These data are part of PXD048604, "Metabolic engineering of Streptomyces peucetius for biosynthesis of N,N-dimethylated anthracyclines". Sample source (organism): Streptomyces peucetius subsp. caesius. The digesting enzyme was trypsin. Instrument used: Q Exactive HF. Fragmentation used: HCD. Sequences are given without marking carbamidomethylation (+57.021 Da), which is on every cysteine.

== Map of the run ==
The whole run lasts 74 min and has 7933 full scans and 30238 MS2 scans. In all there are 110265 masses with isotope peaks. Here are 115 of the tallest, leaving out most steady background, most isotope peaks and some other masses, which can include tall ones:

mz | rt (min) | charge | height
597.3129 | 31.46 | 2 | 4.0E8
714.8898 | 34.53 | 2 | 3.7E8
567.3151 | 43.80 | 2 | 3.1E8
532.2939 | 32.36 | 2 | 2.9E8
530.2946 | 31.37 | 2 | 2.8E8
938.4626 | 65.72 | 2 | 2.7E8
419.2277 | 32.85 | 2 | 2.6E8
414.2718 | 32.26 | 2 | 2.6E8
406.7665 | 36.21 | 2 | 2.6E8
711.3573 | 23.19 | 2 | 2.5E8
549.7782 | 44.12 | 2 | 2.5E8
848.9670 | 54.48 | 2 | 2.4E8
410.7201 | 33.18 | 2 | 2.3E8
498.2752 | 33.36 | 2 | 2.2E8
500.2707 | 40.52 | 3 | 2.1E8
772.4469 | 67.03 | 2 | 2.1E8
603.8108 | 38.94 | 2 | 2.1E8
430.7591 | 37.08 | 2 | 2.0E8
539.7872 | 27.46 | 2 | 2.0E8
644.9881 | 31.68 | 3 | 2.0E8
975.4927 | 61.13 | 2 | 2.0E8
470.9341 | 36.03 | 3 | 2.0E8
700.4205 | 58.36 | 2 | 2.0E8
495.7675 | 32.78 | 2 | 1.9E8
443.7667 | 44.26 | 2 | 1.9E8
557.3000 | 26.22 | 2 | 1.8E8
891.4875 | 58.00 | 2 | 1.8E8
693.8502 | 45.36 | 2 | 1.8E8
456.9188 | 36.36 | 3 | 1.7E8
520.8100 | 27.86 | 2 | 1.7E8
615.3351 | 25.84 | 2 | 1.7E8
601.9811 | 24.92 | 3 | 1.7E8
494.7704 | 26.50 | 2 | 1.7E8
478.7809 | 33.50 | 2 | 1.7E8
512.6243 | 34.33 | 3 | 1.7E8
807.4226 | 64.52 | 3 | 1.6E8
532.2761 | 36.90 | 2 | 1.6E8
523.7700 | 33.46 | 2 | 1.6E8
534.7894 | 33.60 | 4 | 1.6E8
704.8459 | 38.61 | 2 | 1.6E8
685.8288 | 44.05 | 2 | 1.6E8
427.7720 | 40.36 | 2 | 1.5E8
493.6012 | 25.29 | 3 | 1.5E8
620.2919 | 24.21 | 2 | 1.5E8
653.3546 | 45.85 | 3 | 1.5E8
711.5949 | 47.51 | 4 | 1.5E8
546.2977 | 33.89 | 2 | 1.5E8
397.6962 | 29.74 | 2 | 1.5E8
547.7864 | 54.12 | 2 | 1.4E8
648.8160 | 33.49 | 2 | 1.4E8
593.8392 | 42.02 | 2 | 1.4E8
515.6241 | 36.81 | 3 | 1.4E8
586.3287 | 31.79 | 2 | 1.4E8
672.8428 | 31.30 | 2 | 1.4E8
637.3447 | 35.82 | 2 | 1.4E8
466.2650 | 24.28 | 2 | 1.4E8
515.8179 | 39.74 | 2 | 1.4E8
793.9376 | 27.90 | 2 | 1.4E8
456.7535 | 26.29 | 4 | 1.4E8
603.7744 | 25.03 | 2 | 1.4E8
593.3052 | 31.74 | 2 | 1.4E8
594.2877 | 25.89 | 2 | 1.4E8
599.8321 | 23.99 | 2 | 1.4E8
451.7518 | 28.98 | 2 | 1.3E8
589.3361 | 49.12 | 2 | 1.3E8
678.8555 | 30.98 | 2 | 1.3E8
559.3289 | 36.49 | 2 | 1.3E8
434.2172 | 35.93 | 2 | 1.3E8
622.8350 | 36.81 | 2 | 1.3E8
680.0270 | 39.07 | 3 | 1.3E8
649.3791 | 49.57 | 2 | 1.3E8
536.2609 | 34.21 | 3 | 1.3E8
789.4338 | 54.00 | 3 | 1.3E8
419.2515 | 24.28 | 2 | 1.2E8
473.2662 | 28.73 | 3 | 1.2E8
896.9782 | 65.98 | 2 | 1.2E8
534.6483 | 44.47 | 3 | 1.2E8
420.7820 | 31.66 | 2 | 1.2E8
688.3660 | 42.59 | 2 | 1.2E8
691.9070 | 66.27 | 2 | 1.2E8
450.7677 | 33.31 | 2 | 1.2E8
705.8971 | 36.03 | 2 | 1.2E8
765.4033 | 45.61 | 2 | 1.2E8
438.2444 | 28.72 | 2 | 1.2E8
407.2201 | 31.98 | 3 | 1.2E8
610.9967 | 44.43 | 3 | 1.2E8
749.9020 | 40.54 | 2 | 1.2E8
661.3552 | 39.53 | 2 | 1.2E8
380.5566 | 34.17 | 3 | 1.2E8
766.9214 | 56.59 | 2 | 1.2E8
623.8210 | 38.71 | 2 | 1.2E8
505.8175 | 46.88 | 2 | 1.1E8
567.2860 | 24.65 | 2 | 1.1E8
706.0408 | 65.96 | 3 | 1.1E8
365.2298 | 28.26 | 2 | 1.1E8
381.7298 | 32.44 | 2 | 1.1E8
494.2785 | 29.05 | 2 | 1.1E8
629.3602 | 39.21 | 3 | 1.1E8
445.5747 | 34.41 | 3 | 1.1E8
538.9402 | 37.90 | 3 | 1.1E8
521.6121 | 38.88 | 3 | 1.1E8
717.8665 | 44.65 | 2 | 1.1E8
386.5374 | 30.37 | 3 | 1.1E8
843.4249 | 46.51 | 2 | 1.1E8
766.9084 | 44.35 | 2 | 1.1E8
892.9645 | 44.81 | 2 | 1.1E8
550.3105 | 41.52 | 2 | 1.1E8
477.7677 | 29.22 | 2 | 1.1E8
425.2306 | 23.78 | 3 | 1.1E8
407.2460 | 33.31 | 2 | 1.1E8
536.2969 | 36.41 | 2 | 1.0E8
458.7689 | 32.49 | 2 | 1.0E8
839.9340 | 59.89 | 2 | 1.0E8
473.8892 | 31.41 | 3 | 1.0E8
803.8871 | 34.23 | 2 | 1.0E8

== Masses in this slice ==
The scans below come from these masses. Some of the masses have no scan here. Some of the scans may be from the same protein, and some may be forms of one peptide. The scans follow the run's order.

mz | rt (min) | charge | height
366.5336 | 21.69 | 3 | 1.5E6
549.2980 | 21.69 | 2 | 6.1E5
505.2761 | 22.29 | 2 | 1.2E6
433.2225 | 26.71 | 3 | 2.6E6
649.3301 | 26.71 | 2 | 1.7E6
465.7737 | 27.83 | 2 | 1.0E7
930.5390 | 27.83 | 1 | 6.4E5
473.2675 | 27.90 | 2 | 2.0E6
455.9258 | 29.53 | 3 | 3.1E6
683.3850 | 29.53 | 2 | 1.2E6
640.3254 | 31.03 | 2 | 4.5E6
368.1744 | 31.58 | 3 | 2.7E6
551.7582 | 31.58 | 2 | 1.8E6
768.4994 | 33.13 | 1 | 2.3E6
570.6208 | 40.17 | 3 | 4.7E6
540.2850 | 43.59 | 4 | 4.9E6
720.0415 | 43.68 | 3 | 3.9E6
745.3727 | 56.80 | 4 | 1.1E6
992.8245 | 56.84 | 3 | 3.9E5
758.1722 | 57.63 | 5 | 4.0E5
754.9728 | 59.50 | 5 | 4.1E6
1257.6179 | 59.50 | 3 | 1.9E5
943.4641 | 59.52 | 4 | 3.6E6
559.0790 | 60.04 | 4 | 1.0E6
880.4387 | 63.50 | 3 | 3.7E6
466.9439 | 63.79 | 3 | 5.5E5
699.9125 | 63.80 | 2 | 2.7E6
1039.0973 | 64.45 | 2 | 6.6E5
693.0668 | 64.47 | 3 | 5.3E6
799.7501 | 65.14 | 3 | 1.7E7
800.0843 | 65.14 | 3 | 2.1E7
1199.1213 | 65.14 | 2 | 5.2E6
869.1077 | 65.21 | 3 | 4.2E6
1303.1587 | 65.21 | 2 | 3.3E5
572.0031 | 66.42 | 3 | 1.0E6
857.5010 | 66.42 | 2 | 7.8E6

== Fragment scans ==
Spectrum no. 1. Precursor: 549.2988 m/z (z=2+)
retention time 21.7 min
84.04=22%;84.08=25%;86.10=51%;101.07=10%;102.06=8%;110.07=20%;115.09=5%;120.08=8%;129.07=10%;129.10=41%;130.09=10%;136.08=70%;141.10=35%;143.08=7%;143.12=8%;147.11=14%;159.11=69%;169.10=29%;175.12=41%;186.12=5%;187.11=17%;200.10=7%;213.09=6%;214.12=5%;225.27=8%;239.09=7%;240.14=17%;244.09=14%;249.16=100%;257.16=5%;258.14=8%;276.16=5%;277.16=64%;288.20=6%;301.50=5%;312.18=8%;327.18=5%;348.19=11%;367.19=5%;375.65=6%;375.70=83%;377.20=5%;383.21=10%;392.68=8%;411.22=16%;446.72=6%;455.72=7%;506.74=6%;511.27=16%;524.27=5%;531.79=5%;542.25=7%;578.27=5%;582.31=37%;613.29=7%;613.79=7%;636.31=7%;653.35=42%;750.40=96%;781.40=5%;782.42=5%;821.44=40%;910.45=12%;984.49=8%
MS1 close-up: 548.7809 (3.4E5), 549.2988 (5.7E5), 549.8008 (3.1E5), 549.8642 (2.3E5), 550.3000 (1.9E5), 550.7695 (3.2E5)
Candidates, best first: {"LYAPAAQAHR": "99%"}
Protein: glycogen phosphorylase (glgP, A0ABY6IBX1)
Peak assignments: a2 at 249.16 | y7 at 750.40 | y7++ at 375.70 | Y immonium at 136.08 | b2 at 277.16 | L/I immonium at 86.10 | y6 at 653.35 | y1 at 175.12 | y8 at 821.44 | y5 at 582.31 | AP-CO internal at 141.10 | AP internal at 169.10 | Q-NH3 immonium at 84.04 | H immonium at 110.07 | APA internal at 240.14 | y8++ at 411.22 | y4 at 511.27 | b3 at 348.19 | y3 at 383.21 | Q immonium at 101.07 | y2 at 312.18 | y9 at 984.49 | AQ internal at 200.10 | AA internal at 143.08 | AA-CO internal at 115.09 | y6++ at 327.18 | y7-NH3++ at 367.19

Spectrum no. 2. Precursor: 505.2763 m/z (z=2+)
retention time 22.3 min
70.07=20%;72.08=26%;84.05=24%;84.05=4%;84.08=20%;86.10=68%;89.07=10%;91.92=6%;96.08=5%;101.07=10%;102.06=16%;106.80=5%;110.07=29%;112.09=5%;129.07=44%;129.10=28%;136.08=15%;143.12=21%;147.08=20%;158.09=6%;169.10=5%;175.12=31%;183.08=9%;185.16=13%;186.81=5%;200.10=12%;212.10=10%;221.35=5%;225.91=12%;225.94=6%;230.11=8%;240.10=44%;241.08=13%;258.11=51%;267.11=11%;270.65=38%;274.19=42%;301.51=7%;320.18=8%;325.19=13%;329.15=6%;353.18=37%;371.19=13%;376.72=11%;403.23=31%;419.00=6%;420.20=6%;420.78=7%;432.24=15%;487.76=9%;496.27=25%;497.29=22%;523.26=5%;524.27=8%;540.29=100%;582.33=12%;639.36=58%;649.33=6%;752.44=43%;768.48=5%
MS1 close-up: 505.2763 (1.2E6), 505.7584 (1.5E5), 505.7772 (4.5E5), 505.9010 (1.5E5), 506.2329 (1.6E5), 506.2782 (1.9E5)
Candidates, best first: {"EQLVHEVR": "99%"}
Protein: glycogen phosphorylase (glgP, A0ABY6IBX1)
Peak assignments: y4 at 540.29 | L/I immonium at 86.10 | y5 at 639.36 | b2 at 258.11 | b2-H2O at 240.10 | y6 at 752.44 | y2 at 274.19 | y4++ at 270.65 | b3-H2O at 353.18 | y3 at 403.23 | y1 at 175.12 | H immonium at 110.07 | V immonium at 72.08 | p-H2O++ at 496.27 | E-H2O immonium at 84.05 | a1 at 102.06 | y7-NH3++ at 432.24 | b3 at 371.19 | b2-NH3 at 241.08 | HE internal at 267.11 | y6++ at 376.72 | Q immonium at 101.07 | y5++ at 320.18 | a2 at 230.11 | y1-NH3 at 158.09 | R-NH3 immonium at 112.09 | y4-NH3 at 523.26

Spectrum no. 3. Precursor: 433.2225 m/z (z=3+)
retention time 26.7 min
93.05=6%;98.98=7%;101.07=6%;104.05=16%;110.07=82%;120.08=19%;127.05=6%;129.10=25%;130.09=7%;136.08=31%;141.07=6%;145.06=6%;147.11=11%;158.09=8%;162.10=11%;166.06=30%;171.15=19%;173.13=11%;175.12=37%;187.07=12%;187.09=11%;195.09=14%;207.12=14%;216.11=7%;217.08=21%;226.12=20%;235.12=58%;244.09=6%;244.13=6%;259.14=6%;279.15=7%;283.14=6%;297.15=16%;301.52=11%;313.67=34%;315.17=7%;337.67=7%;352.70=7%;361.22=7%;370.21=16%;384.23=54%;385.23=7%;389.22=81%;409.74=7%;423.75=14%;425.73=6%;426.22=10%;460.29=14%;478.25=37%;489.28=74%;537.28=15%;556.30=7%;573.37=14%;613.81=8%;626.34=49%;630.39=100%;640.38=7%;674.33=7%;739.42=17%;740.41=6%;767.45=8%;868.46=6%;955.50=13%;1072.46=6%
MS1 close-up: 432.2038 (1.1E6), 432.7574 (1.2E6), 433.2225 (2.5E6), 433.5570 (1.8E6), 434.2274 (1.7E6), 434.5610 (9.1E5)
Candidates, best first: {"AN[Deamidated]GVSELHGAVSR": "99%"}
Protein: glycogen phosphorylase (glgP, A0ABY6IBX1)
Peak assignments: H immonium at 110.07 | y5 at 489.28 | y6 at 626.34 | y1 at 175.12 | y9++ at 478.25 | y6++ at 313.67 | y7 at 739.42 | y7++ at 370.21 | y9 at 955.50 | b2 at 187.07 | y8-NH3++ at 426.22 | y12++ at 613.81 | y1-NH3 at 158.09 | GAVS internal at 315.17 | y3 at 361.22 | y11++ at 556.30 | y8-H2O++ at 425.73 | b3 at 244.09 | y8 at 868.46

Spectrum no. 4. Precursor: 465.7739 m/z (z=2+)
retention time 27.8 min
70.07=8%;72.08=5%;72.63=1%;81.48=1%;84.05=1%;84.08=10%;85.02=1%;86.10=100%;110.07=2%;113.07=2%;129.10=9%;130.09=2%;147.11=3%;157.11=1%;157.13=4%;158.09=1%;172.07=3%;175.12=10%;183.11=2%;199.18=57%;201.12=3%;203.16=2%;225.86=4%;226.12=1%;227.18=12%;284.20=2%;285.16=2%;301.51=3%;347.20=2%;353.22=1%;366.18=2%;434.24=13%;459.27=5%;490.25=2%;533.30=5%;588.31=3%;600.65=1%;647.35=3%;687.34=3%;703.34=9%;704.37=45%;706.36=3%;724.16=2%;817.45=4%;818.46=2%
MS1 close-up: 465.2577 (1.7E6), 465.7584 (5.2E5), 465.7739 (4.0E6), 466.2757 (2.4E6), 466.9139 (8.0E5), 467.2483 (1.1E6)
Candidates, best first: {"LLGNVSATR": "99%"}
Protein: glycogen phosphorylase (glgP, A0ABY6IBX1)
Peak assignments: L/I immonium at 86.10 | a2 at 199.18 | y7 at 704.37 | y4 at 434.24 | b2 at 227.18 | y1 at 175.12 | V immonium at 72.08 | y5 at 533.30 | y8 at 817.45 | y6 at 647.35 | y7-NH3 at 687.34 | GN internal at 172.07 | y3 at 347.20 | b3 at 284.20 | LGN internal at 285.16 | y1-NH3 at 158.09 | y1-H2O at 157.11

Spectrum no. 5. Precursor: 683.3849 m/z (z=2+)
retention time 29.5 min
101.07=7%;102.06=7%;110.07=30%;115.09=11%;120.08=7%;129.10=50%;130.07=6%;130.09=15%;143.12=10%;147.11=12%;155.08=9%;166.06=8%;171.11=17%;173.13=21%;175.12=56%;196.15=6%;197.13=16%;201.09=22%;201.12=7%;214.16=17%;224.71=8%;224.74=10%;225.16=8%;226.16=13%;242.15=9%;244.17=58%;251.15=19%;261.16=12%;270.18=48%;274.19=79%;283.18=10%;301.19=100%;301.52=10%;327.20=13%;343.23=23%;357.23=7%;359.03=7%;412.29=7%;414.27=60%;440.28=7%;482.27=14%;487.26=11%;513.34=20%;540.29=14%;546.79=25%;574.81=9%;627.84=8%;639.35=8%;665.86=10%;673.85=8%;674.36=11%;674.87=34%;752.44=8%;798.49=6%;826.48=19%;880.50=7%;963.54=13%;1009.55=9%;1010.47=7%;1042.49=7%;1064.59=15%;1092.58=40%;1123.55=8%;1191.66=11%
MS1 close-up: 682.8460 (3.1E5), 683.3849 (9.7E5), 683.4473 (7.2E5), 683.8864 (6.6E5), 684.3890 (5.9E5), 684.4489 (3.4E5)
Compared with scan 2, this peptide measures about 356.22 Da heavier. The peaks in common include scan 2's y1, y2, y4, y5 and y6.
Candidates, best first: {"SLREQLVHEVR": "99%"}
Protein: glycogen phosphorylase (glgP, A0ABY6IBX1)
Peak assignments: y2 at 274.19 | y1 at 175.12 | b9 at 1092.58 | p-NH3++ at 674.87 | H immonium at 110.07 | b9++ at 546.79 | a2 at 173.13 | b7 at 826.48 | a9 at 1064.59 | b8++ at 482.27 | y4 at 540.29 | b8 at 963.54 | b10 at 1191.66 | y9-NH3++ at 574.81 | y8 at 1009.55 | y6 at 752.44 | y5 at 639.35 | Q immonium at 101.07 | E immonium at 102.06 | b3 at 357.23 | b2 at 201.12 | y7 at 880.50

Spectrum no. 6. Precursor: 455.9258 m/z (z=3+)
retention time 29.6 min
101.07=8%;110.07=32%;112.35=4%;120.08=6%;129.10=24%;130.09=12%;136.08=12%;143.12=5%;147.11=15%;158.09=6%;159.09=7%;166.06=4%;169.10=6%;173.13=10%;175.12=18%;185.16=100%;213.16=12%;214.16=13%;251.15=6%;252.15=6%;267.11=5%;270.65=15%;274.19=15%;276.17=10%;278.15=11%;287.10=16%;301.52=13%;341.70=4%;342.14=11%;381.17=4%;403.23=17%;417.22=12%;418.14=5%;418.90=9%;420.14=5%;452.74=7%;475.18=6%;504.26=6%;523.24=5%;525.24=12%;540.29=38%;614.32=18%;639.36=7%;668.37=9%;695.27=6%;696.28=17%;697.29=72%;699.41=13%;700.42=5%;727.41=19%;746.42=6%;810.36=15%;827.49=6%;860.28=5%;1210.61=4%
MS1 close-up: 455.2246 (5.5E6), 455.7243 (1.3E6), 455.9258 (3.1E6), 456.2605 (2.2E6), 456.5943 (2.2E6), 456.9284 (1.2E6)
The same neutral mass as scan 5, at another charge and at about the same time. Recurring here: that scan's y1, y2, y4 and y5.
Candidates, best first: {"SLREQLVHEVR": "99%"}
Protein: glycogen phosphorylase (glgP, A0ABY6IBX1)
Peak assignments: y4 at 540.29 | H immonium at 110.07 | b6 at 727.41 | y1 at 175.12 | b5 at 614.32 | y3 at 403.23 | y2 at 274.19 | y4++ at 270.65 | a6 at 699.41 | a2 at 173.13 | Q immonium at 101.07 | y5 at 639.36 | y1-NH3 at 158.09

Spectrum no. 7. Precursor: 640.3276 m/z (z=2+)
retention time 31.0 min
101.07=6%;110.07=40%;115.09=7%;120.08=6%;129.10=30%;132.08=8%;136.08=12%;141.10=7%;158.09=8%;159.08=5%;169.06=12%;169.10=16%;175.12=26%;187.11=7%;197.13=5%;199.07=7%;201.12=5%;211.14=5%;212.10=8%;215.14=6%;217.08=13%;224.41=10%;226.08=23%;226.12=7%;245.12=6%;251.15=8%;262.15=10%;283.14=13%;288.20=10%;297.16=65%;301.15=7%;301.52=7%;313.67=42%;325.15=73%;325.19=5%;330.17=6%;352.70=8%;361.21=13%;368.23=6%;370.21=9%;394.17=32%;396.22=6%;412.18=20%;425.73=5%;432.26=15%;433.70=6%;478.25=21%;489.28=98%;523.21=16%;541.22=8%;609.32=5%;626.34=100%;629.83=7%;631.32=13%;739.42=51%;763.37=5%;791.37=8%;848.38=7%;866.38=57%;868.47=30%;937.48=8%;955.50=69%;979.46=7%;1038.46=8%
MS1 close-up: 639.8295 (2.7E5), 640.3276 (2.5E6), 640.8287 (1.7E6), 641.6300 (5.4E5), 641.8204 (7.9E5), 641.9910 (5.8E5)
Relative to scan 3, this peptide measures about 18.01 Da lighter. Shared peaks include scan 3's y5, y6, y6++, y7, y7++, y8, y9 and y9++. Shifted by that mass: scan 3's b2 to 169.06, b3 to 226.08.
Candidates, best first: {"AN[Ammonia-loss]GVSELHGAVSR": "75%"}
Protein: glycogen phosphorylase (glgP, A0ABY6IBX1), if the peptide is right
Peak assignments: y6 at 626.34 | y5 at 489.28 | b4 at 325.15 | y9 at 955.50 | a4 at 297.16 | y7 at 739.42 | y6++ at 313.67 | H immonium at 110.07 | b5-H2O at 394.17 | y8 at 868.47 | y1 at 175.12 | b3 at 226.08 | y9++ at 478.25 | b5 at 412.18 | VS-H2O internal at 169.10 | b6-H2O at 523.21 | y4 at 432.26 | p-H2O++ at 631.32 | SE internal at 217.08 | b2 at 169.06 | y2 at 262.15 | y7++ at 370.21 | b6 at 541.22 | b8 at 791.37 | LH internal at 251.15 | y1-NH3 at 158.09 | y9-H2O at 937.48 | VS internal at 187.11 | SE-H2O internal at 199.07 | SEL internal at 330.17 | y2-NH3 at 245.12 | a8 at 763.37 | y6-NH3 at 609.32 | y8-H2O++ at 425.73

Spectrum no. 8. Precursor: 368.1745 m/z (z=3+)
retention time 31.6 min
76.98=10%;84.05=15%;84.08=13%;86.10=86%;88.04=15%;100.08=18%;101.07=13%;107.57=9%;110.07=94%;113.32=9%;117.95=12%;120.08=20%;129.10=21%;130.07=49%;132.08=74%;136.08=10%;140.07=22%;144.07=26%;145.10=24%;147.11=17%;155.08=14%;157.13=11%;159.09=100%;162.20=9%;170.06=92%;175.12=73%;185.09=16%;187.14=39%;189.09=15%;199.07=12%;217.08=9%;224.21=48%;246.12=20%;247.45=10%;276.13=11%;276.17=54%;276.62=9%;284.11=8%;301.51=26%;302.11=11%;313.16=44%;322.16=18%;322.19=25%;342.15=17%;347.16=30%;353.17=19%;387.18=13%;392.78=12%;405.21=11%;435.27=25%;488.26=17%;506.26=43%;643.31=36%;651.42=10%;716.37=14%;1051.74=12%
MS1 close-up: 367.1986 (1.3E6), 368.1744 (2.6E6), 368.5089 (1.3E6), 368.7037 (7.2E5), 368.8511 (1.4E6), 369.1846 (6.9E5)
Candidates, best first: {"WSWHTETR": "99%"}
Protein: glycogen phosphorylase (glgP, A0ABY6IBX1)
Peak assignments: W immonium at 159.09 | H immonium at 110.07 | y1 at 175.12 | y2 at 276.17 | y5-H2O++ at 313.16 | y4 at 506.26 | y5 at 643.31 | a2 at 246.12 | E-H2O immonium at 84.05 | y3 at 405.21

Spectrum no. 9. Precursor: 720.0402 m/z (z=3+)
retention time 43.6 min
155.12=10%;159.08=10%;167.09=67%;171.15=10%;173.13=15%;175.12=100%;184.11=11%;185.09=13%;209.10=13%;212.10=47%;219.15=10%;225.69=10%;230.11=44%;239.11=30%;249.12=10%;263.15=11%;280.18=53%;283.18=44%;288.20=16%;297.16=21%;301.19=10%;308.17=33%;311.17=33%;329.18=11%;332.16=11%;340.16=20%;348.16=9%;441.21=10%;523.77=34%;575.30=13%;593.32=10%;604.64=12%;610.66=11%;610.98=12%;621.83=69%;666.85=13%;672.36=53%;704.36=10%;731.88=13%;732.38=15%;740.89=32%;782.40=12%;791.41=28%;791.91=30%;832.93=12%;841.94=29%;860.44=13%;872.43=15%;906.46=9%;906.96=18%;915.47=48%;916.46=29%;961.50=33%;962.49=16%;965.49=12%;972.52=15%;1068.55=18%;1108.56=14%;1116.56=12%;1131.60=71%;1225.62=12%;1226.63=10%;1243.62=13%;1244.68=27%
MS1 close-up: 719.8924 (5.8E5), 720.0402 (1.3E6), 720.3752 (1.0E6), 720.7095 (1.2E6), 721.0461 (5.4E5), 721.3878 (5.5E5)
Candidates, best first: {"AGTVFTTHTPVPAGIDRFDR": "99%"}
Protein: glycogen phosphorylase (glgP, A0ABY6IBX1)
Peak assignments: y1 at 175.12 | y11++ at 621.83 | y12++ at 672.36 | y16++ at 915.47 | b3-H2O at 212.10 | b3 at 230.11 | y9++ at 523.77 | b4-H2O at 311.17 | y13++ at 740.89 | y14++ isotope at 791.91 | TH internal at 239.11 | y15++ at 841.94 | b9 at 916.46 | y14++ at 791.41 | y4++ at 297.16 | TTH internal at 340.16 | y16-NH3++ at 906.96 | y13-NH3++ at 732.38 | y13-H2O++ at 731.88 | y4-H2O at 575.30 | y7-H2O at 860.44 | y14-H2O++ at 782.40 | y11-NH3 at 1225.62 | y15-H2O++ at 832.93 | b4 at 329.18 | GT internal at 159.08 | a4 at 301.19 | y4 at 593.32 | FT internal at 249.12 | y16-H2O++ at 906.46

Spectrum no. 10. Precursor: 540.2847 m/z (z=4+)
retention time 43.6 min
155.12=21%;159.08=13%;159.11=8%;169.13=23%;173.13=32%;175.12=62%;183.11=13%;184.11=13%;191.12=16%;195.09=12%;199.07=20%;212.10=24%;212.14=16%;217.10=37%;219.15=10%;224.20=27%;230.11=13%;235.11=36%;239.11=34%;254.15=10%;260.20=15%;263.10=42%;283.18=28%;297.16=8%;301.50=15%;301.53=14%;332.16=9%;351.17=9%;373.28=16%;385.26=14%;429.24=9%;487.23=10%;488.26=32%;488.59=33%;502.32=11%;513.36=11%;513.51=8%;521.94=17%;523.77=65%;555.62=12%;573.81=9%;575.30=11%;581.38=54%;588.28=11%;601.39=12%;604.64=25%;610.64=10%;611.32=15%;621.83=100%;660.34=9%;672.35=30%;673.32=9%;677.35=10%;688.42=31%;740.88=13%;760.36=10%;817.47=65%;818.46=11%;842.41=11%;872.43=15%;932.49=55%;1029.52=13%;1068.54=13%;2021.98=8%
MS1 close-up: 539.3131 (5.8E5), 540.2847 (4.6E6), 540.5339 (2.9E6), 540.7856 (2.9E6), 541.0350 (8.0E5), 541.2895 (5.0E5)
The same neutral mass as scan 9, at another charge and at about the same time. Recurring here: that scan's b3, y1, y4++, y9++, y11++, y12++ and y13++.
Candidates, best first: {"AGTVFTTHTPVPAGIDRFDR": "90%"}
Protein: glycogen phosphorylase (glgP, A0ABY6IBX1)
Peak assignments: y11++ at 621.83 | y9++ at 523.77 | y1 at 175.12 | y12++ at 672.35 | b3-H2O at 212.10 | y13++ at 740.88 | b3 at 230.11 | y9-NH3 at 1029.52 | y4-H2O at 575.30 | y16+++ at 610.64 | FTTH internal at 487.23 | y18+++ at 677.35 | b7-H2O at 660.34 | y4++ at 297.16

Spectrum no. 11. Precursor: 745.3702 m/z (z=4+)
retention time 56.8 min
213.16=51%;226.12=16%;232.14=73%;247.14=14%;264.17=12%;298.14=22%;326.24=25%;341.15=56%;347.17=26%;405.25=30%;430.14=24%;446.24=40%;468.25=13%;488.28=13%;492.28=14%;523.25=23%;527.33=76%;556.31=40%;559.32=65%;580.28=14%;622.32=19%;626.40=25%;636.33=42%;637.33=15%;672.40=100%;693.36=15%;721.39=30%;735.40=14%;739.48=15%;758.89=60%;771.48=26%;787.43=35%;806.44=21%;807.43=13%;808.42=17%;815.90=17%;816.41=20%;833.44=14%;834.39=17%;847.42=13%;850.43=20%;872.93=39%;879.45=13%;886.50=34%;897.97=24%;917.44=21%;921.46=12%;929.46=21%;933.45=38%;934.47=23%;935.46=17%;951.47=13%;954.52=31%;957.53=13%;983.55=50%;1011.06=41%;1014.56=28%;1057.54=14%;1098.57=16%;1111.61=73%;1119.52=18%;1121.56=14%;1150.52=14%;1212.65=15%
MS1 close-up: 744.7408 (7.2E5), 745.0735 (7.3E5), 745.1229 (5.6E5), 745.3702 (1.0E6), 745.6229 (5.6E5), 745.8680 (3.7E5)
Candidates, best first: {"KLYPGCDVWLNNPLRPLEACGTSGMK picked at isotope +2": "90%"}
Protein: glycogen phosphorylase (glgP, A0ABY6IBX1)
Peak assignments: b5 at 559.32 | y14++ at 758.89 | y16++ at 872.93 | b8 at 933.45 | b3 at 405.25 | PGCD internal at 430.14 | y5 at 523.25 | y17++ at 929.46 | y15++ isotope at 816.41 | b9 at 1119.52 | y15++ at 815.90 | b7 at 834.39 | y11 at 1150.52 | y6 at 580.28

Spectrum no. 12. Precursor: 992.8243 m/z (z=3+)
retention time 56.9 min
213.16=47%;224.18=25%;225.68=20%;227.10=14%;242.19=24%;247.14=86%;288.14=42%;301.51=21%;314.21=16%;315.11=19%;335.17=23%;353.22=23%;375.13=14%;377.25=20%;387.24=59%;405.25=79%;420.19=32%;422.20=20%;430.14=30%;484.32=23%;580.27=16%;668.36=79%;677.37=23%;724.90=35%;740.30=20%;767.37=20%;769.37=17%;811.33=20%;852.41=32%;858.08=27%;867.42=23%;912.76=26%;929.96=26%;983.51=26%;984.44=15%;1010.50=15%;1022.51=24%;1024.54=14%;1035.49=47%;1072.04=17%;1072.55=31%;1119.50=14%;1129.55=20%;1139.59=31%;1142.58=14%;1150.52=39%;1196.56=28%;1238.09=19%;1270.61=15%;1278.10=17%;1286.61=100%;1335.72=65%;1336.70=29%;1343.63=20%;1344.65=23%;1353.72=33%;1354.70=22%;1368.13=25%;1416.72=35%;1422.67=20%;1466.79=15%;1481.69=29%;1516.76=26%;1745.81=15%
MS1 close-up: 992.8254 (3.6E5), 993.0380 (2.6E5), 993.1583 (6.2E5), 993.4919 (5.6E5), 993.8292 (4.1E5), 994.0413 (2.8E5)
Candidates, best first: {"KLYPGCDVWLNNPLRPLEACGTSGMK": "99%"}
Protein: glycogen phosphorylase (glgP, A0ABY6IBX1)
Peak assignments: y23++ at 1286.61 | b3 at 405.25 | b3-H2O at 387.24 | y11 at 1150.52 | y19++ isotope at 1072.55 | PGCD internal at 430.14 | y23+++ at 858.08 | y14 at 1516.76 | y24++ at 1368.13 | b2-H2O at 224.18 | y18++ at 1022.51 | b2 at 242.19 | y3 at 335.17 | a3 at 377.25 | y7 at 740.30 | y20++ at 1129.55 | y8 at 811.33 | y4 at 422.20 | y22++ at 1238.09 | PGC internal at 315.11 | y23-NH3++ at 1278.10 | y19++ at 1072.04 | y6 at 580.27 | CDV internal at 375.13

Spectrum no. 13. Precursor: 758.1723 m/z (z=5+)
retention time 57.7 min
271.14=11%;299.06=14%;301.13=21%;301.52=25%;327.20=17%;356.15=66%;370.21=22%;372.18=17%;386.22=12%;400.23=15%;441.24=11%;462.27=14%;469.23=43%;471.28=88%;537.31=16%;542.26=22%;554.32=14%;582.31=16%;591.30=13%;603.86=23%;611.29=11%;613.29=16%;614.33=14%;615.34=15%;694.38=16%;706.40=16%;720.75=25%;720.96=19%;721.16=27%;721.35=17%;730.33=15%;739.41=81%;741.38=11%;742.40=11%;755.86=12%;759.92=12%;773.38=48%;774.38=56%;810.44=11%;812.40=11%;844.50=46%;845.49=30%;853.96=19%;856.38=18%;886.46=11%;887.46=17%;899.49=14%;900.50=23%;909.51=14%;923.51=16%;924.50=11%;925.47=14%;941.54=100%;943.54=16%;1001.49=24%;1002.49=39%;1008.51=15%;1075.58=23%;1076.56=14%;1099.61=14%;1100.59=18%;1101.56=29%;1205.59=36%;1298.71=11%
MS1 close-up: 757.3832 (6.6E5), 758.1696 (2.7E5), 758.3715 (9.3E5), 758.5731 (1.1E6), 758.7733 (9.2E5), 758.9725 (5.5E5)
Candidates, best first: {"TSPEELIAAAHSSCFNM[Oxidation]AFSHALAGAGTPPTRLETK": "60%"}
Peak assignments: y8 at 941.54 | y8++ at 471.28 | PEE internal at 356.15 | y7 at 844.50 | PEEL internal at 469.23 | y17++ at 853.96 | IAAA internal at 327.20 | EEL internal at 372.18 | y14++ at 706.40 | PPTRLE internal at 694.38 | PEELI internal at 582.31 | y10 at 1099.61 | y12++ at 614.33 | y8-H2O++ at 462.27 | y13 at 1298.71 | y16++ at 810.44 | y8-NH3 at 924.50

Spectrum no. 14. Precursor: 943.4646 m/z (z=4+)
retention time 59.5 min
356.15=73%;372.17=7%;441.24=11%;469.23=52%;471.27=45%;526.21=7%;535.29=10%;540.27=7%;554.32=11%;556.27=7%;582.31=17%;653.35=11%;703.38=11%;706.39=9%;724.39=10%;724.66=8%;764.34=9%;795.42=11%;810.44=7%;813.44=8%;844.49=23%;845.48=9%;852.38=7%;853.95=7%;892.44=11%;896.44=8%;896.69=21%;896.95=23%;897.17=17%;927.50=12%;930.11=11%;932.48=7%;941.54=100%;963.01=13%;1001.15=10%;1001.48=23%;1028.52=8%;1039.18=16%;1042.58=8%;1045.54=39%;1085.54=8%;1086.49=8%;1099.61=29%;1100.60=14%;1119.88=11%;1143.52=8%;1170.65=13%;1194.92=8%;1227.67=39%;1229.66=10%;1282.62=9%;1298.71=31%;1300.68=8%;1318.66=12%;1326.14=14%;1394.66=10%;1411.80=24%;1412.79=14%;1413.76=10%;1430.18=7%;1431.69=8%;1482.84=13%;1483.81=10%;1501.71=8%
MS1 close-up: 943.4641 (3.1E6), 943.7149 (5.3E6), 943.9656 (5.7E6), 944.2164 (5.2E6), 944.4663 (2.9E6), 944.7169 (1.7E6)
Candidates, best first: {"TSPEELIAAAHSSCFNMAFSHALAGAGTPPTRLETK": "99%"}
Peak assignments: y8 at 941.54 | PEE internal at 356.15 | PEEL internal at 469.23 | y8++ at 471.27 | y12 at 1227.67 | y13 at 1298.71 | y10 at 1099.61 | y14 at 1411.80 | y29+++ isotope at 1001.48 | y7 at 844.49 | PEELI internal at 582.31 | y25++ at 1326.14 | y19++ at 963.01 | y15 at 1482.84 | y11 at 1170.65 | y18++ at 927.50 | y26+++ at 930.11 | PEELIA internal at 653.35 | y29+++ at 1001.15 | y26++ at 1394.66 | y14++ at 706.39 | y24++ at 1282.62 | y21++ at 1085.54 | y34+++ at 1194.92 | y34++++ at 896.44 | y20++ at 1028.52 | y9 at 1042.58 | y27++ at 1430.18 | y17++ at 853.95 | b5-H2O at 526.21 | y16++ at 810.44 | EEL internal at 372.17

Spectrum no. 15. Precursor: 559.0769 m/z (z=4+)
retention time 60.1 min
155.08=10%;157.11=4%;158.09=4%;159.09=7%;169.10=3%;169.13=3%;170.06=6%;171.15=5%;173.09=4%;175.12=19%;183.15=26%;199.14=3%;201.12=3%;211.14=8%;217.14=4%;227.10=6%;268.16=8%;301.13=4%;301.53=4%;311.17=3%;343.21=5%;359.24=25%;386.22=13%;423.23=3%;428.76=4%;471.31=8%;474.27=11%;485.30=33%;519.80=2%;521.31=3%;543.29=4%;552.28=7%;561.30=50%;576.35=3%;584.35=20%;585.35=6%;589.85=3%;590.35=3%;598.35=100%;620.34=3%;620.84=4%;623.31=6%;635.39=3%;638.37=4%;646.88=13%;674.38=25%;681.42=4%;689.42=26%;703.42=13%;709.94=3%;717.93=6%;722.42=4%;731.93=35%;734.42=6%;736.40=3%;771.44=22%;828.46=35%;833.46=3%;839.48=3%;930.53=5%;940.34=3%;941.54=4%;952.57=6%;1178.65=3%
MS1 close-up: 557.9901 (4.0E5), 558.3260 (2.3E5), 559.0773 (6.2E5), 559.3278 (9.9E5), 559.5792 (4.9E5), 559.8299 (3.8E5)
Candidates, best first: {"RFTVRPVLPEPLGPLSDLAR": "99%"}
Protein: glycogen phosphorylase (glgP, A0ABY6IBX1)
Peak assignments: b10++ at 598.35 | y5 at 561.30 | b13++ at 731.93 | y8 at 828.46 | b8++ at 485.30 | LP-CO internal at 183.15 | y6 at 674.38 | y3 at 359.24 | y7 at 771.44 | y1 at 175.12 | b12++ at 703.42 | y7++ at 386.22 | b11++ at 646.88 | y4 at 474.27 | GP internal at 155.08 | LP internal at 211.14 | PLG internal at 268.16 | PE internal at 227.10 | b8-NH3 at 952.57 | b7++ at 428.76 | y1-H2O at 157.11 | y1-NH3 at 158.09 | b11-NH3++ at 638.37 | y9 at 941.54 | y5-H2O at 543.29 | b7-NH3 at 839.48 | TV internal at 201.12 | y10++ at 519.80

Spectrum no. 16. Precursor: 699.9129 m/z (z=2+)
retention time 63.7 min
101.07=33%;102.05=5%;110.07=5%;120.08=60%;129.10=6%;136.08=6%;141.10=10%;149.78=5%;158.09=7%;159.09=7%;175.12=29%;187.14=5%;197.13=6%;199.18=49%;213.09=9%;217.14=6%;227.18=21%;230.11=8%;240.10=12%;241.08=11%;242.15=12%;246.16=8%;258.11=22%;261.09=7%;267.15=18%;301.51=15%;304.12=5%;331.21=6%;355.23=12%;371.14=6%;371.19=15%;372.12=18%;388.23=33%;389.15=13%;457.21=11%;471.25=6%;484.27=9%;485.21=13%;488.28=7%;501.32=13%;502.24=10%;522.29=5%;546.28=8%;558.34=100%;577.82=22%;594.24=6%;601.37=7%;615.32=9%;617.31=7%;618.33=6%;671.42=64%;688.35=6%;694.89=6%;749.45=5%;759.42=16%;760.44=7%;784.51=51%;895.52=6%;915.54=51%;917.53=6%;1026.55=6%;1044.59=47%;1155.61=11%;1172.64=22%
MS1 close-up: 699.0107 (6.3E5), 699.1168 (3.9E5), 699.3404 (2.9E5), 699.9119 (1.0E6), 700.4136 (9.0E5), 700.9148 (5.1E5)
Candidates, best first: {"LLQEMLLGIGGVR": "99%"}
Protein: glycogen phosphorylase (glgP, A0ABY6IBX1)
Peak assignments: y6 at 558.34 | y7 at 671.42 | y8 at 784.51 | y9 at 915.54 | a2 at 199.18 | y10 at 1044.59 | y4 at 388.23 | Q immonium at 101.07 | y1 at 175.12 | y11-H2O++ at 577.82 | QE internal at 258.11 | y11 at 1172.64 | b2 at 227.18 | LQE internal at 371.19 | y5 at 501.32 | QEM internal at 389.15 | QE-H2O internal at 240.10 | b3 at 355.23 | LQ internal at 242.15 | y11-NH3 at 1155.61 | b4 at 484.27 | b5 at 615.32 | QE-CO internal at 230.11 | y1-NH3 at 158.09 | EM internal at 261.09 | y3 at 331.21 | QEM-H2O internal at 371.14 | E immonium at 102.05

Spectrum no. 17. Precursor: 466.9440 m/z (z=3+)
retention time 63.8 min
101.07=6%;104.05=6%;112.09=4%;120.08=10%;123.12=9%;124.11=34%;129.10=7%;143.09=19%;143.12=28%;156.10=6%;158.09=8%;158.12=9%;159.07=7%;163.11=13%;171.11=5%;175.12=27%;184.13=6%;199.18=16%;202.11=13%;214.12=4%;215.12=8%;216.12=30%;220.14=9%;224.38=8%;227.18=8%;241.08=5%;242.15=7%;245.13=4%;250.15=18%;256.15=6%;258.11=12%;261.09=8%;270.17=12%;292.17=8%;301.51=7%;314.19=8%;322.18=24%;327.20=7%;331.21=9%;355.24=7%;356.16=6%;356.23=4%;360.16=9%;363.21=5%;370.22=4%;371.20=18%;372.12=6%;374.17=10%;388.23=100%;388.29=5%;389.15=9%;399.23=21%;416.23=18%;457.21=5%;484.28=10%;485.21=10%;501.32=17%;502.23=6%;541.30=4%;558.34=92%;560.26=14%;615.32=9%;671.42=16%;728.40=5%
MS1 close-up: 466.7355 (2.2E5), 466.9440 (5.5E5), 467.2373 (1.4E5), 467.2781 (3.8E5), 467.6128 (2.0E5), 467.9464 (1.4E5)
The same neutral mass as scan 16, at another charge and at about the same time. The peaks in common include that scan's b4, b5, y1, y3, y4, y5, y6 and y7.
Candidates, best first: {"LLQEMLLGIGGVR": "99%"}
Protein: glycogen phosphorylase (glgP, A0ABY6IBX1)
Peak assignments: y4 at 388.23 | y6 at 558.34 | LG-CO internal at 143.12 | y1 at 175.12 | y4-NH3 at 371.20 | y5 at 501.32 | y7 at 671.42 | a2 at 199.18 | QE internal at 258.11 | EML internal at 374.17 | b4 at 484.28 | y3 at 331.21 | QEM internal at 389.15 | b5 at 615.32 | y1-NH3 at 158.09 | EM internal at 261.09 | b2 at 227.18 | LQ internal at 242.15 | b3 at 355.24 | IGGV internal at 327.20 | EML-H2O internal at 356.16 | Q immonium at 101.07 | M immonium at 104.05 | LQEM internal at 502.23 | b6 at 728.40 | LG internal at 171.11 | GGV internal at 214.12 | y6-NH3 at 541.30 | ML internal at 245.13 | R-NH3 immonium at 112.09 | y4-H2O at 370.22

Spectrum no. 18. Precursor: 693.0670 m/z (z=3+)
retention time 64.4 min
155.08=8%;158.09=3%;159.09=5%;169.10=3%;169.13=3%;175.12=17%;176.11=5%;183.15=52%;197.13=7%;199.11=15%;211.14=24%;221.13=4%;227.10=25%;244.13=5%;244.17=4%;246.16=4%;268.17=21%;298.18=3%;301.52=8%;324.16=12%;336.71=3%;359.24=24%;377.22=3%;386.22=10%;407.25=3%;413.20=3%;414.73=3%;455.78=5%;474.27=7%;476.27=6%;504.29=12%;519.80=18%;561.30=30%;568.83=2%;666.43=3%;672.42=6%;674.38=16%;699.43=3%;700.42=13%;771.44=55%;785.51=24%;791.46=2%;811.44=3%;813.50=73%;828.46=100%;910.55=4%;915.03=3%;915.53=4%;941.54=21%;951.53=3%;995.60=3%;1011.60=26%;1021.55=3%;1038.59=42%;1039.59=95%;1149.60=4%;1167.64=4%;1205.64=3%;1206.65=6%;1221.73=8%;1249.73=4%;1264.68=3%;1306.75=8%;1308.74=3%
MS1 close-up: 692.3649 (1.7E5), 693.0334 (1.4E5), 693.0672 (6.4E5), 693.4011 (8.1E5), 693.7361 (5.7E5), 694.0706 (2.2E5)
Relative to scan 15, this peptide measures about 156.10 Da lighter. The peaks in common include that scan's y4, y5, y6, y7, y7++, y8, y9 and y10++. Moved by the same mass, divided by the ion's charge: that scan's b8++ to 407.25 (b7++ here), b11++ to 568.83 (b10++ here).
Candidates, best first: {"FTVRPVLPEPLGPLSDLAR": "99%"}
Protein: glycogen phosphorylase (glgP, A0ABY6IBX1)
Peak assignments: y8 at 828.46 | b9 at 1039.59 | b7 at 813.50 | y7 at 771.44 | LP-CO internal at 183.15 | y10 at 1038.59 | y5 at 561.30 | a9 at 1011.60 | PE internal at 227.10 | a7 at 785.51 | LP internal at 211.14 | y3 at 359.24 | PLG internal at 268.17 | y9 at 941.54 | y10++ at 519.80 | y1 at 175.12 | y6 at 674.38 | PE-CO internal at 199.11 | b6 at 700.42 | PEP internal at 324.16 | b4 at 504.29 | y7++ at 386.22 | GP internal at 155.08 | a11 at 1221.73 | b12 at 1306.75 | y4 at 474.27 | PV internal at 197.13 | a6 at 672.42 | b8++ at 455.78 | y2 at 246.16 | b11 at 1249.73 | a2 at 221.13 | y11 at 1167.64 | y17++ isotope at 915.53 | b8 at 910.55 | y12 at 1264.68 | b7++ at 407.25 | y8++ at 414.73 | PV-CO internal at 169.13 | PLSD internal at 413.20 | y7-H2O++ at 377.22 | y1-NH3 at 158.09 | y17++ at 915.03 | y8-NH3 at 811.44 | PLS internal at 298.18 | b10++ at 568.83

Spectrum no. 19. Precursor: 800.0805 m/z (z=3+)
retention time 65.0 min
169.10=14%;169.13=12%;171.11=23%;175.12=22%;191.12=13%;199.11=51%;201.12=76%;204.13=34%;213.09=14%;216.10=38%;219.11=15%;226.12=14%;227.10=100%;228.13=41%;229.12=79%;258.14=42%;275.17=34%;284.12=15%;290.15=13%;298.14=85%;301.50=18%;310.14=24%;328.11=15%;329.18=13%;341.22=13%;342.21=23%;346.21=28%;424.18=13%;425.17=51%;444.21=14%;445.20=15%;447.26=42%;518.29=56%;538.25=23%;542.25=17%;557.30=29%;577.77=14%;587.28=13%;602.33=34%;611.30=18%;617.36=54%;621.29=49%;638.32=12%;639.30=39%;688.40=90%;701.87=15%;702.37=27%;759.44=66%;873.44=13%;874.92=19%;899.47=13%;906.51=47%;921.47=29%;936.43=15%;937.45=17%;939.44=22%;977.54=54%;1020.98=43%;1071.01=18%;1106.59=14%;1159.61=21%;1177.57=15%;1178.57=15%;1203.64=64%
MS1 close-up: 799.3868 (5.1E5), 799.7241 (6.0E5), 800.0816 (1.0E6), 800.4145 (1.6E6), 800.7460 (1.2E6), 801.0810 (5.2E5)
Candidates, best first: {"DLINTPPN[Deamidated]DLTPEAFAAVATAAGK": "90%"}
Peak assignments: PE internal at 227.10 | y8 at 688.40 | PEA internal at 298.14 | b2 at 229.12 | a2 at 201.12 | y9 at 759.44 | y13 at 1203.64 | y6 at 518.29 | y7 at 617.36 | y11 at 977.54 | TP internal at 199.11 | PPN[Deamidated]D internal at 425.17 | y10 at 906.51 | y5 at 447.26 | y3-NH3 at 258.14 | IN internal at 228.13 | PPN[Deamidated]DLT internal at 639.30 | NT internal at 216.10 | y3 at 275.17 | y13++ at 602.33 | y2 at 204.13 | y19++ at 921.47 | b5 at 557.30 | y4 at 346.21 | PPN[Deamidated] internal at 310.14 | PPN[Deamidated]DL internal at 538.25 | b3 at 342.21 | AV internal at 171.11 | AF internal at 219.11 | PN[Deamidated]D internal at 328.11 | b11-NH3 at 1178.57 | b11-H2O at 1177.57 | PN[Deamidated] internal at 213.09 | y12 at 1106.59 | AFA internal at 290.15 | LIN internal at 341.22 | AF-CO internal at 191.12 | PEAFAA internal at 587.28 | y4-NH3 at 329.18

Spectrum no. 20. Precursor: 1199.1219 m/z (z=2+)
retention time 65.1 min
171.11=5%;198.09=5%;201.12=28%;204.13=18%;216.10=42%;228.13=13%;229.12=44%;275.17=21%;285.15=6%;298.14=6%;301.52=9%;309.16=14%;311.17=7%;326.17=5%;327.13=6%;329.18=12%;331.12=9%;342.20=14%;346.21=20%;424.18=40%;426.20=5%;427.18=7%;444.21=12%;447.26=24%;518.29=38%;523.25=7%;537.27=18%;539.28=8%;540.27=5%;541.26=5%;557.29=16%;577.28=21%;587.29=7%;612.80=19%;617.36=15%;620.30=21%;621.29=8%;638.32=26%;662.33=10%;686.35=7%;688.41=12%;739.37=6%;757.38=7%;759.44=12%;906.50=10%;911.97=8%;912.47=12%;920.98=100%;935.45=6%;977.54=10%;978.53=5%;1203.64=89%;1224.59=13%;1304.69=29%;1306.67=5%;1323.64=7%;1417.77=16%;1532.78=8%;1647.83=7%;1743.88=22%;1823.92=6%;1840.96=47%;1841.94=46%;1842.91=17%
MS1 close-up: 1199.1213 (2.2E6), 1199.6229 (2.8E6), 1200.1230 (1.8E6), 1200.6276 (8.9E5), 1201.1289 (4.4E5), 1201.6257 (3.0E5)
Compared with scan 19, this peptide measures about 0.99 Da lighter. Shared peaks include scan 19's y4, y5, y6, y7, y9, y10, y11 and y13. Moved by the same mass, divided by the ion's charge: scan 19's y19++ to 920.98.
Candidates, best first: {"DLINTPPNDLTPEAFAAVATAAGK": "99%"}
Peak assignments: y19++ at 920.98 | y13 at 1203.64 | y19 at 1840.96 | b2 at 229.12 | NT internal at 216.10 | PPND internal at 424.18 | y6 at 518.29 | y14 at 1304.69 | a2 at 201.12 | PPNDLT internal at 638.32 | y5 at 447.26 | y18 at 1743.88 | y3 at 275.17 | y4 at 346.21 | PPNDL internal at 537.27 | y2 at 204.13 | b5 at 557.29 | y15 at 1417.77 | y7 at 617.36 | PPN internal at 309.16 | b3 at 342.20 | IN internal at 228.13 | y9 at 759.44 | y19-NH3++ at 912.47 | y4-NH3 at 329.18 | NDLT internal at 444.21 | y11 at 977.54 | y10 at 906.50 | b5-H2O at 539.28 | y19-H2O++ at 911.97 | PEAFAA internal at 587.29 | PND internal at 327.13 | PEA internal at 298.14 | y19-NH3 at 1823.92 | AV internal at 171.11 | PNDLT internal at 541.26 | NT-H2O internal at 198.09 | b5-NH3 at 540.27

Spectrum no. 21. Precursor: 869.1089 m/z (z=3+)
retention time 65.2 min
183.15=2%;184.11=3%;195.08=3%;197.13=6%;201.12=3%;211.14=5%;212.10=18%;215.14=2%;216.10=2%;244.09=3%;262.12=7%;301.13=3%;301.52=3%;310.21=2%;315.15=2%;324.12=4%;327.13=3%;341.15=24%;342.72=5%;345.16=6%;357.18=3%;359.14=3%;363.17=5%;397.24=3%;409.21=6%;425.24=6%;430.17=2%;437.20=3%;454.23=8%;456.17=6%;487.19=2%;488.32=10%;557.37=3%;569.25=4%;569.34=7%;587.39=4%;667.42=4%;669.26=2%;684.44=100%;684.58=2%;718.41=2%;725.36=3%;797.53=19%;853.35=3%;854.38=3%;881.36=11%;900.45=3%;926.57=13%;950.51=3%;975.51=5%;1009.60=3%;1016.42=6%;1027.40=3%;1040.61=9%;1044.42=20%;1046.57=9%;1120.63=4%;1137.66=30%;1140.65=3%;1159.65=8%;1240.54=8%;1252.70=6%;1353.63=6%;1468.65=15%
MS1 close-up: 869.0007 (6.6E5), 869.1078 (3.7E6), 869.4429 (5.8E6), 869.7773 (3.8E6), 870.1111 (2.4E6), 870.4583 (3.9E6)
Candidates, best first: {"DGWQQEHYPVLDPNELPVSLLR": "99%"}
Protein: glycogen phosphorylase (glgP, A0ABY6IBX1)
Peak assignments: y6 at 684.44 | y10 at 1137.66 | PNE internal at 341.15 | b8 at 1044.42 | y7 at 797.53 | PN internal at 212.10 | b12 at 1468.65 | y8 at 926.57 | b7 at 881.36 | y4 at 488.32 | y9 at 1040.61 | b10 at 1240.54 | PNEL internal at 454.23 | y10++ at 569.34 | a8 at 1016.42 | PVLD internal at 425.24 | y11 at 1252.70 | DPNE internal at 456.17 | PV internal at 197.13 | b11 at 1353.63 | LP internal at 211.14 | y6++ at 342.72 | y5 at 587.39 | y6-NH3 at 667.42 | y10-NH3 at 1120.63 | HY internal at 301.13 | PN-CO internal at 184.11 | b3 at 359.14 | NEL internal at 357.18 | NE internal at 244.09 | LPVS internal at 397.24 | b8-NH3 at 1027.40 | DPN internal at 327.13 | SL internal at 201.12 | b4 at 487.19 | WQ internal at 315.15 | EHY internal at 430.17 | LP-CO internal at 183.15 | PVL internal at 310.21 | NE-CO internal at 216.10

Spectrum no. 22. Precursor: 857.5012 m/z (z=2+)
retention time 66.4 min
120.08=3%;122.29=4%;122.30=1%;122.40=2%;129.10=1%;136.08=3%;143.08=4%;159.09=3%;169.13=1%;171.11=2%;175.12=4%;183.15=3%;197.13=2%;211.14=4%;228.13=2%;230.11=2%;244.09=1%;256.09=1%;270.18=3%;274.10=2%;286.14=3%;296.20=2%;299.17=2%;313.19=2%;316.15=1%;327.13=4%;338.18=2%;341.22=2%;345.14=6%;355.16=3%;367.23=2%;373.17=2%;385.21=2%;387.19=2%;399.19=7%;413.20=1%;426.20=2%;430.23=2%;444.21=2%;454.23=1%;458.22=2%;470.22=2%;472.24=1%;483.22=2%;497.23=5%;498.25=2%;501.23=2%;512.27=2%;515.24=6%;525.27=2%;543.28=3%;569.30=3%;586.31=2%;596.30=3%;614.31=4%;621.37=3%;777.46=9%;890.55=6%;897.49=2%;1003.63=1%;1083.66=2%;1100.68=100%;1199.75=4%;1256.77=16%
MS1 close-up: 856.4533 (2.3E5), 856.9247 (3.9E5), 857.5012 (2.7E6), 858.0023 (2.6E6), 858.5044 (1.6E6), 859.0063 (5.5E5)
Candidates, best first: {"AASDLGVPLIGVGLLYR": "99%"}
Protein: glycogen phosphorylase (glgP, A0ABY6IBX1)
Peak assignments: y10 at 1100.68 | y12 at 1256.77 | y7 at 777.46 | b4 at 345.14 | b6 at 515.24 | y8 at 890.55 | b6-H2O at 497.23 | PL internal at 211.14 | b2 at 143.08 | b4-H2O at 327.13 | y1 at 175.12 | y11 at 1199.75 | b7 at 614.31 | b7-H2O at 596.30 | y5 at 621.37 | DLG internal at 286.14 | PL-CO internal at 183.15 | Y immonium at 136.08 | LGV internal at 270.18 | SDLG internal at 373.17 | LGVP internal at 367.23 | VP internal at 197.13 | y10-NH3 at 1083.66 | a5 at 430.23 | ASD internal at 274.10 | ASDL internal at 387.19 | DLGV internal at 385.21 | LG internal at 171.11 | b3 at 230.11 | b5 at 458.22 | y2 at 338.18 | y9 at 1003.63 | ASD-H2O internal at 256.09 | VP-CO internal at 169.13 | SDL internal at 316.15

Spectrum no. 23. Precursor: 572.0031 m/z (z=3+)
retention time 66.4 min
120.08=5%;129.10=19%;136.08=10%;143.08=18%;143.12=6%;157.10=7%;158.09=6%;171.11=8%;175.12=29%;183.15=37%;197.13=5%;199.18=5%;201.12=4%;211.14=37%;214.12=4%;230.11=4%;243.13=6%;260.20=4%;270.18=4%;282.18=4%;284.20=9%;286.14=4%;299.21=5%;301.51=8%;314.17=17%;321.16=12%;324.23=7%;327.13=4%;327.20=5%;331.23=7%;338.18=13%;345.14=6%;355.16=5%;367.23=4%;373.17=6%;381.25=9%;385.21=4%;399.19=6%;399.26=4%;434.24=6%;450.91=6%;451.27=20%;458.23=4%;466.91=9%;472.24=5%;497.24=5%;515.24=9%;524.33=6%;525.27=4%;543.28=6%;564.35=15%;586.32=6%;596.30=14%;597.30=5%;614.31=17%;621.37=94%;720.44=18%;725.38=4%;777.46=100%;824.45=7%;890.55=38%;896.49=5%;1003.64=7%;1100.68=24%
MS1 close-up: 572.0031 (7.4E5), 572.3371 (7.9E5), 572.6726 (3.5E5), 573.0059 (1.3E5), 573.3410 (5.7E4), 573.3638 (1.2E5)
The same neutral mass as scan 22, at another charge and at about the same time. Shared peaks include scan 22's b7, y1, y2, y5, y7, y8, y9 and y10.
Candidates, best first: {"AASDLGVPLIGVGLLYR": "99%"}
Protein: glycogen phosphorylase (glgP, A0ABY6IBX1)
Peak assignments: y7 at 777.46 | y5 at 621.37 | y8 at 890.55 | PL internal at 211.14 | PL-CO internal at 183.15 | y1 at 175.12 | y10 at 1100.68 | y3 at 451.27 | GV-CO internal at 129.10 | y6 at 720.44 | b2 at 143.08 | b7 at 614.31 | y4 at 564.35 | b7-H2O at 596.30 | y2 at 338.18 | y2-NH3 at 321.16 | Y immonium at 136.08 | b6 at 515.24 | LIG internal at 284.20 | PLIG internal at 381.25 | LG internal at 171.11 | PLI internal at 324.23 | y9 at 1003.64 | GV internal at 157.10 | b9 at 824.45 | a7 at 586.32 | b4 at 345.14 | y1-NH3 at 158.09 | y3-NH3 at 434.24 | SDLG internal at 373.17 | LG-CO internal at 143.12 | IGVG internal at 327.20 | b6-H2O at 497.24 | VP internal at 197.13 | LGVP internal at 367.23 | DLG internal at 286.14 | b4-H2O at 327.13 | b3 at 230.11 | LGV internal at 270.18 | DLGV internal at 385.21 | GVG internal at 214.12 | b5 at 458.23

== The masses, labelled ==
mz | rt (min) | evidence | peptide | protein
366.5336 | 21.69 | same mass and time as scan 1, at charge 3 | LYAPAAQAHR | glgP
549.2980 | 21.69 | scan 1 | LYAPAAQAHR | glgP
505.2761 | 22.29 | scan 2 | EQLVHEVR | glgP
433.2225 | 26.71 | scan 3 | AN[Deamidated]GVSELHGAVSR | glgP
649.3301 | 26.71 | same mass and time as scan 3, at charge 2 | AN[Deamidated]GVSELHGAVSR | glgP
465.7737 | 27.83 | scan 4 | LLGNVSATR | glgP
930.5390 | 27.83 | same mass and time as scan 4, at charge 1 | LLGNVSATR | glgP
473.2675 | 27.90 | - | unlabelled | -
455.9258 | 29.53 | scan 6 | SLREQLVHEVR | glgP
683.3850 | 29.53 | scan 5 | SLREQLVHEVR | glgP
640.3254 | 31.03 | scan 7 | AN[Ammonia-loss]GVSELHGAVSR (uncertain) | glgP, if the peptide is right
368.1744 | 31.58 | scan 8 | WSWHTETR | glgP
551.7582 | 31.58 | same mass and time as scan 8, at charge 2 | WSWHTETR | glgP
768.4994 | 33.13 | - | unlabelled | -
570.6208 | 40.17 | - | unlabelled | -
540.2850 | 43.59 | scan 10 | AGTVFTTHTPVPAGIDRFDR | glgP
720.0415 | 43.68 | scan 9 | AGTVFTTHTPVPAGIDRFDR | glgP
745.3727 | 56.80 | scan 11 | KLYPGCDVWLNNPLRPLEACGTSGMK picked at isotope +2 | glgP
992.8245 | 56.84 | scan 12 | KLYPGCDVWLNNPLRPLEACGTSGMK | glgP
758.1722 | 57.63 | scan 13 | TSPEELIAAAHSSCFNM[Oxidation]AFSHALAGAGTPPTRLETK (uncertain) | -
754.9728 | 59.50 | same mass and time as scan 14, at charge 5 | TSPEELIAAAHSSCFNMAFSHALAGAGTPPTRLETK | -
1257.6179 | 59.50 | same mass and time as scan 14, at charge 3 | TSPEELIAAAHSSCFNMAFSHALAGAGTPPTRLETK | -
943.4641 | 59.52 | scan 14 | TSPEELIAAAHSSCFNMAFSHALAGAGTPPTRLETK | -
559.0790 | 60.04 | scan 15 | RFTVRPVLPEPLGPLSDLAR | glgP
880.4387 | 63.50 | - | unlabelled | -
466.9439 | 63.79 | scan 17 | LLQEMLLGIGGVR | glgP
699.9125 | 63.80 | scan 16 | LLQEMLLGIGGVR | glgP
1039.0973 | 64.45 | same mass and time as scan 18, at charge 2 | FTVRPVLPEPLGPLSDLAR | glgP
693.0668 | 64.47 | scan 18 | FTVRPVLPEPLGPLSDLAR | glgP
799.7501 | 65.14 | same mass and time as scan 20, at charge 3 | DLINTPPNDLTPEAFAAVATAAGK | -
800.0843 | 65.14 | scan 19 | DLINTPPN[Deamidated]DLTPEAFAAVATAAGK | -
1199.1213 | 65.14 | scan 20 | DLINTPPNDLTPEAFAAVATAAGK | -
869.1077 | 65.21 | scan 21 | DGWQQEHYPVLDPNELPVSLLR | glgP
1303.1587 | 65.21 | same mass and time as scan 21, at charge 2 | DGWQQEHYPVLDPNELPVSLLR | glgP
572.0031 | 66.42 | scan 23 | AASDLGVPLIGVGLLYR | glgP
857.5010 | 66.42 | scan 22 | AASDLGVPLIGVGLLYR | glgP

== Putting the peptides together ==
- Scans 1, 2, 3, 4, 5, 6, 8, 9, 10, 11, 12, 15, 16, 17, 18, 21, 22 and 23: 13 peptides of glycogen phosphorylase (glgP, A0ABY6IBX1). These scans cover residues 6-25, 29-36, 57-65, 144-160, 171-192, 255-267, 324-343, 393-405, 481-491, 603-628 and 729-738 of its 892 residues. Scan 7 may belong here too.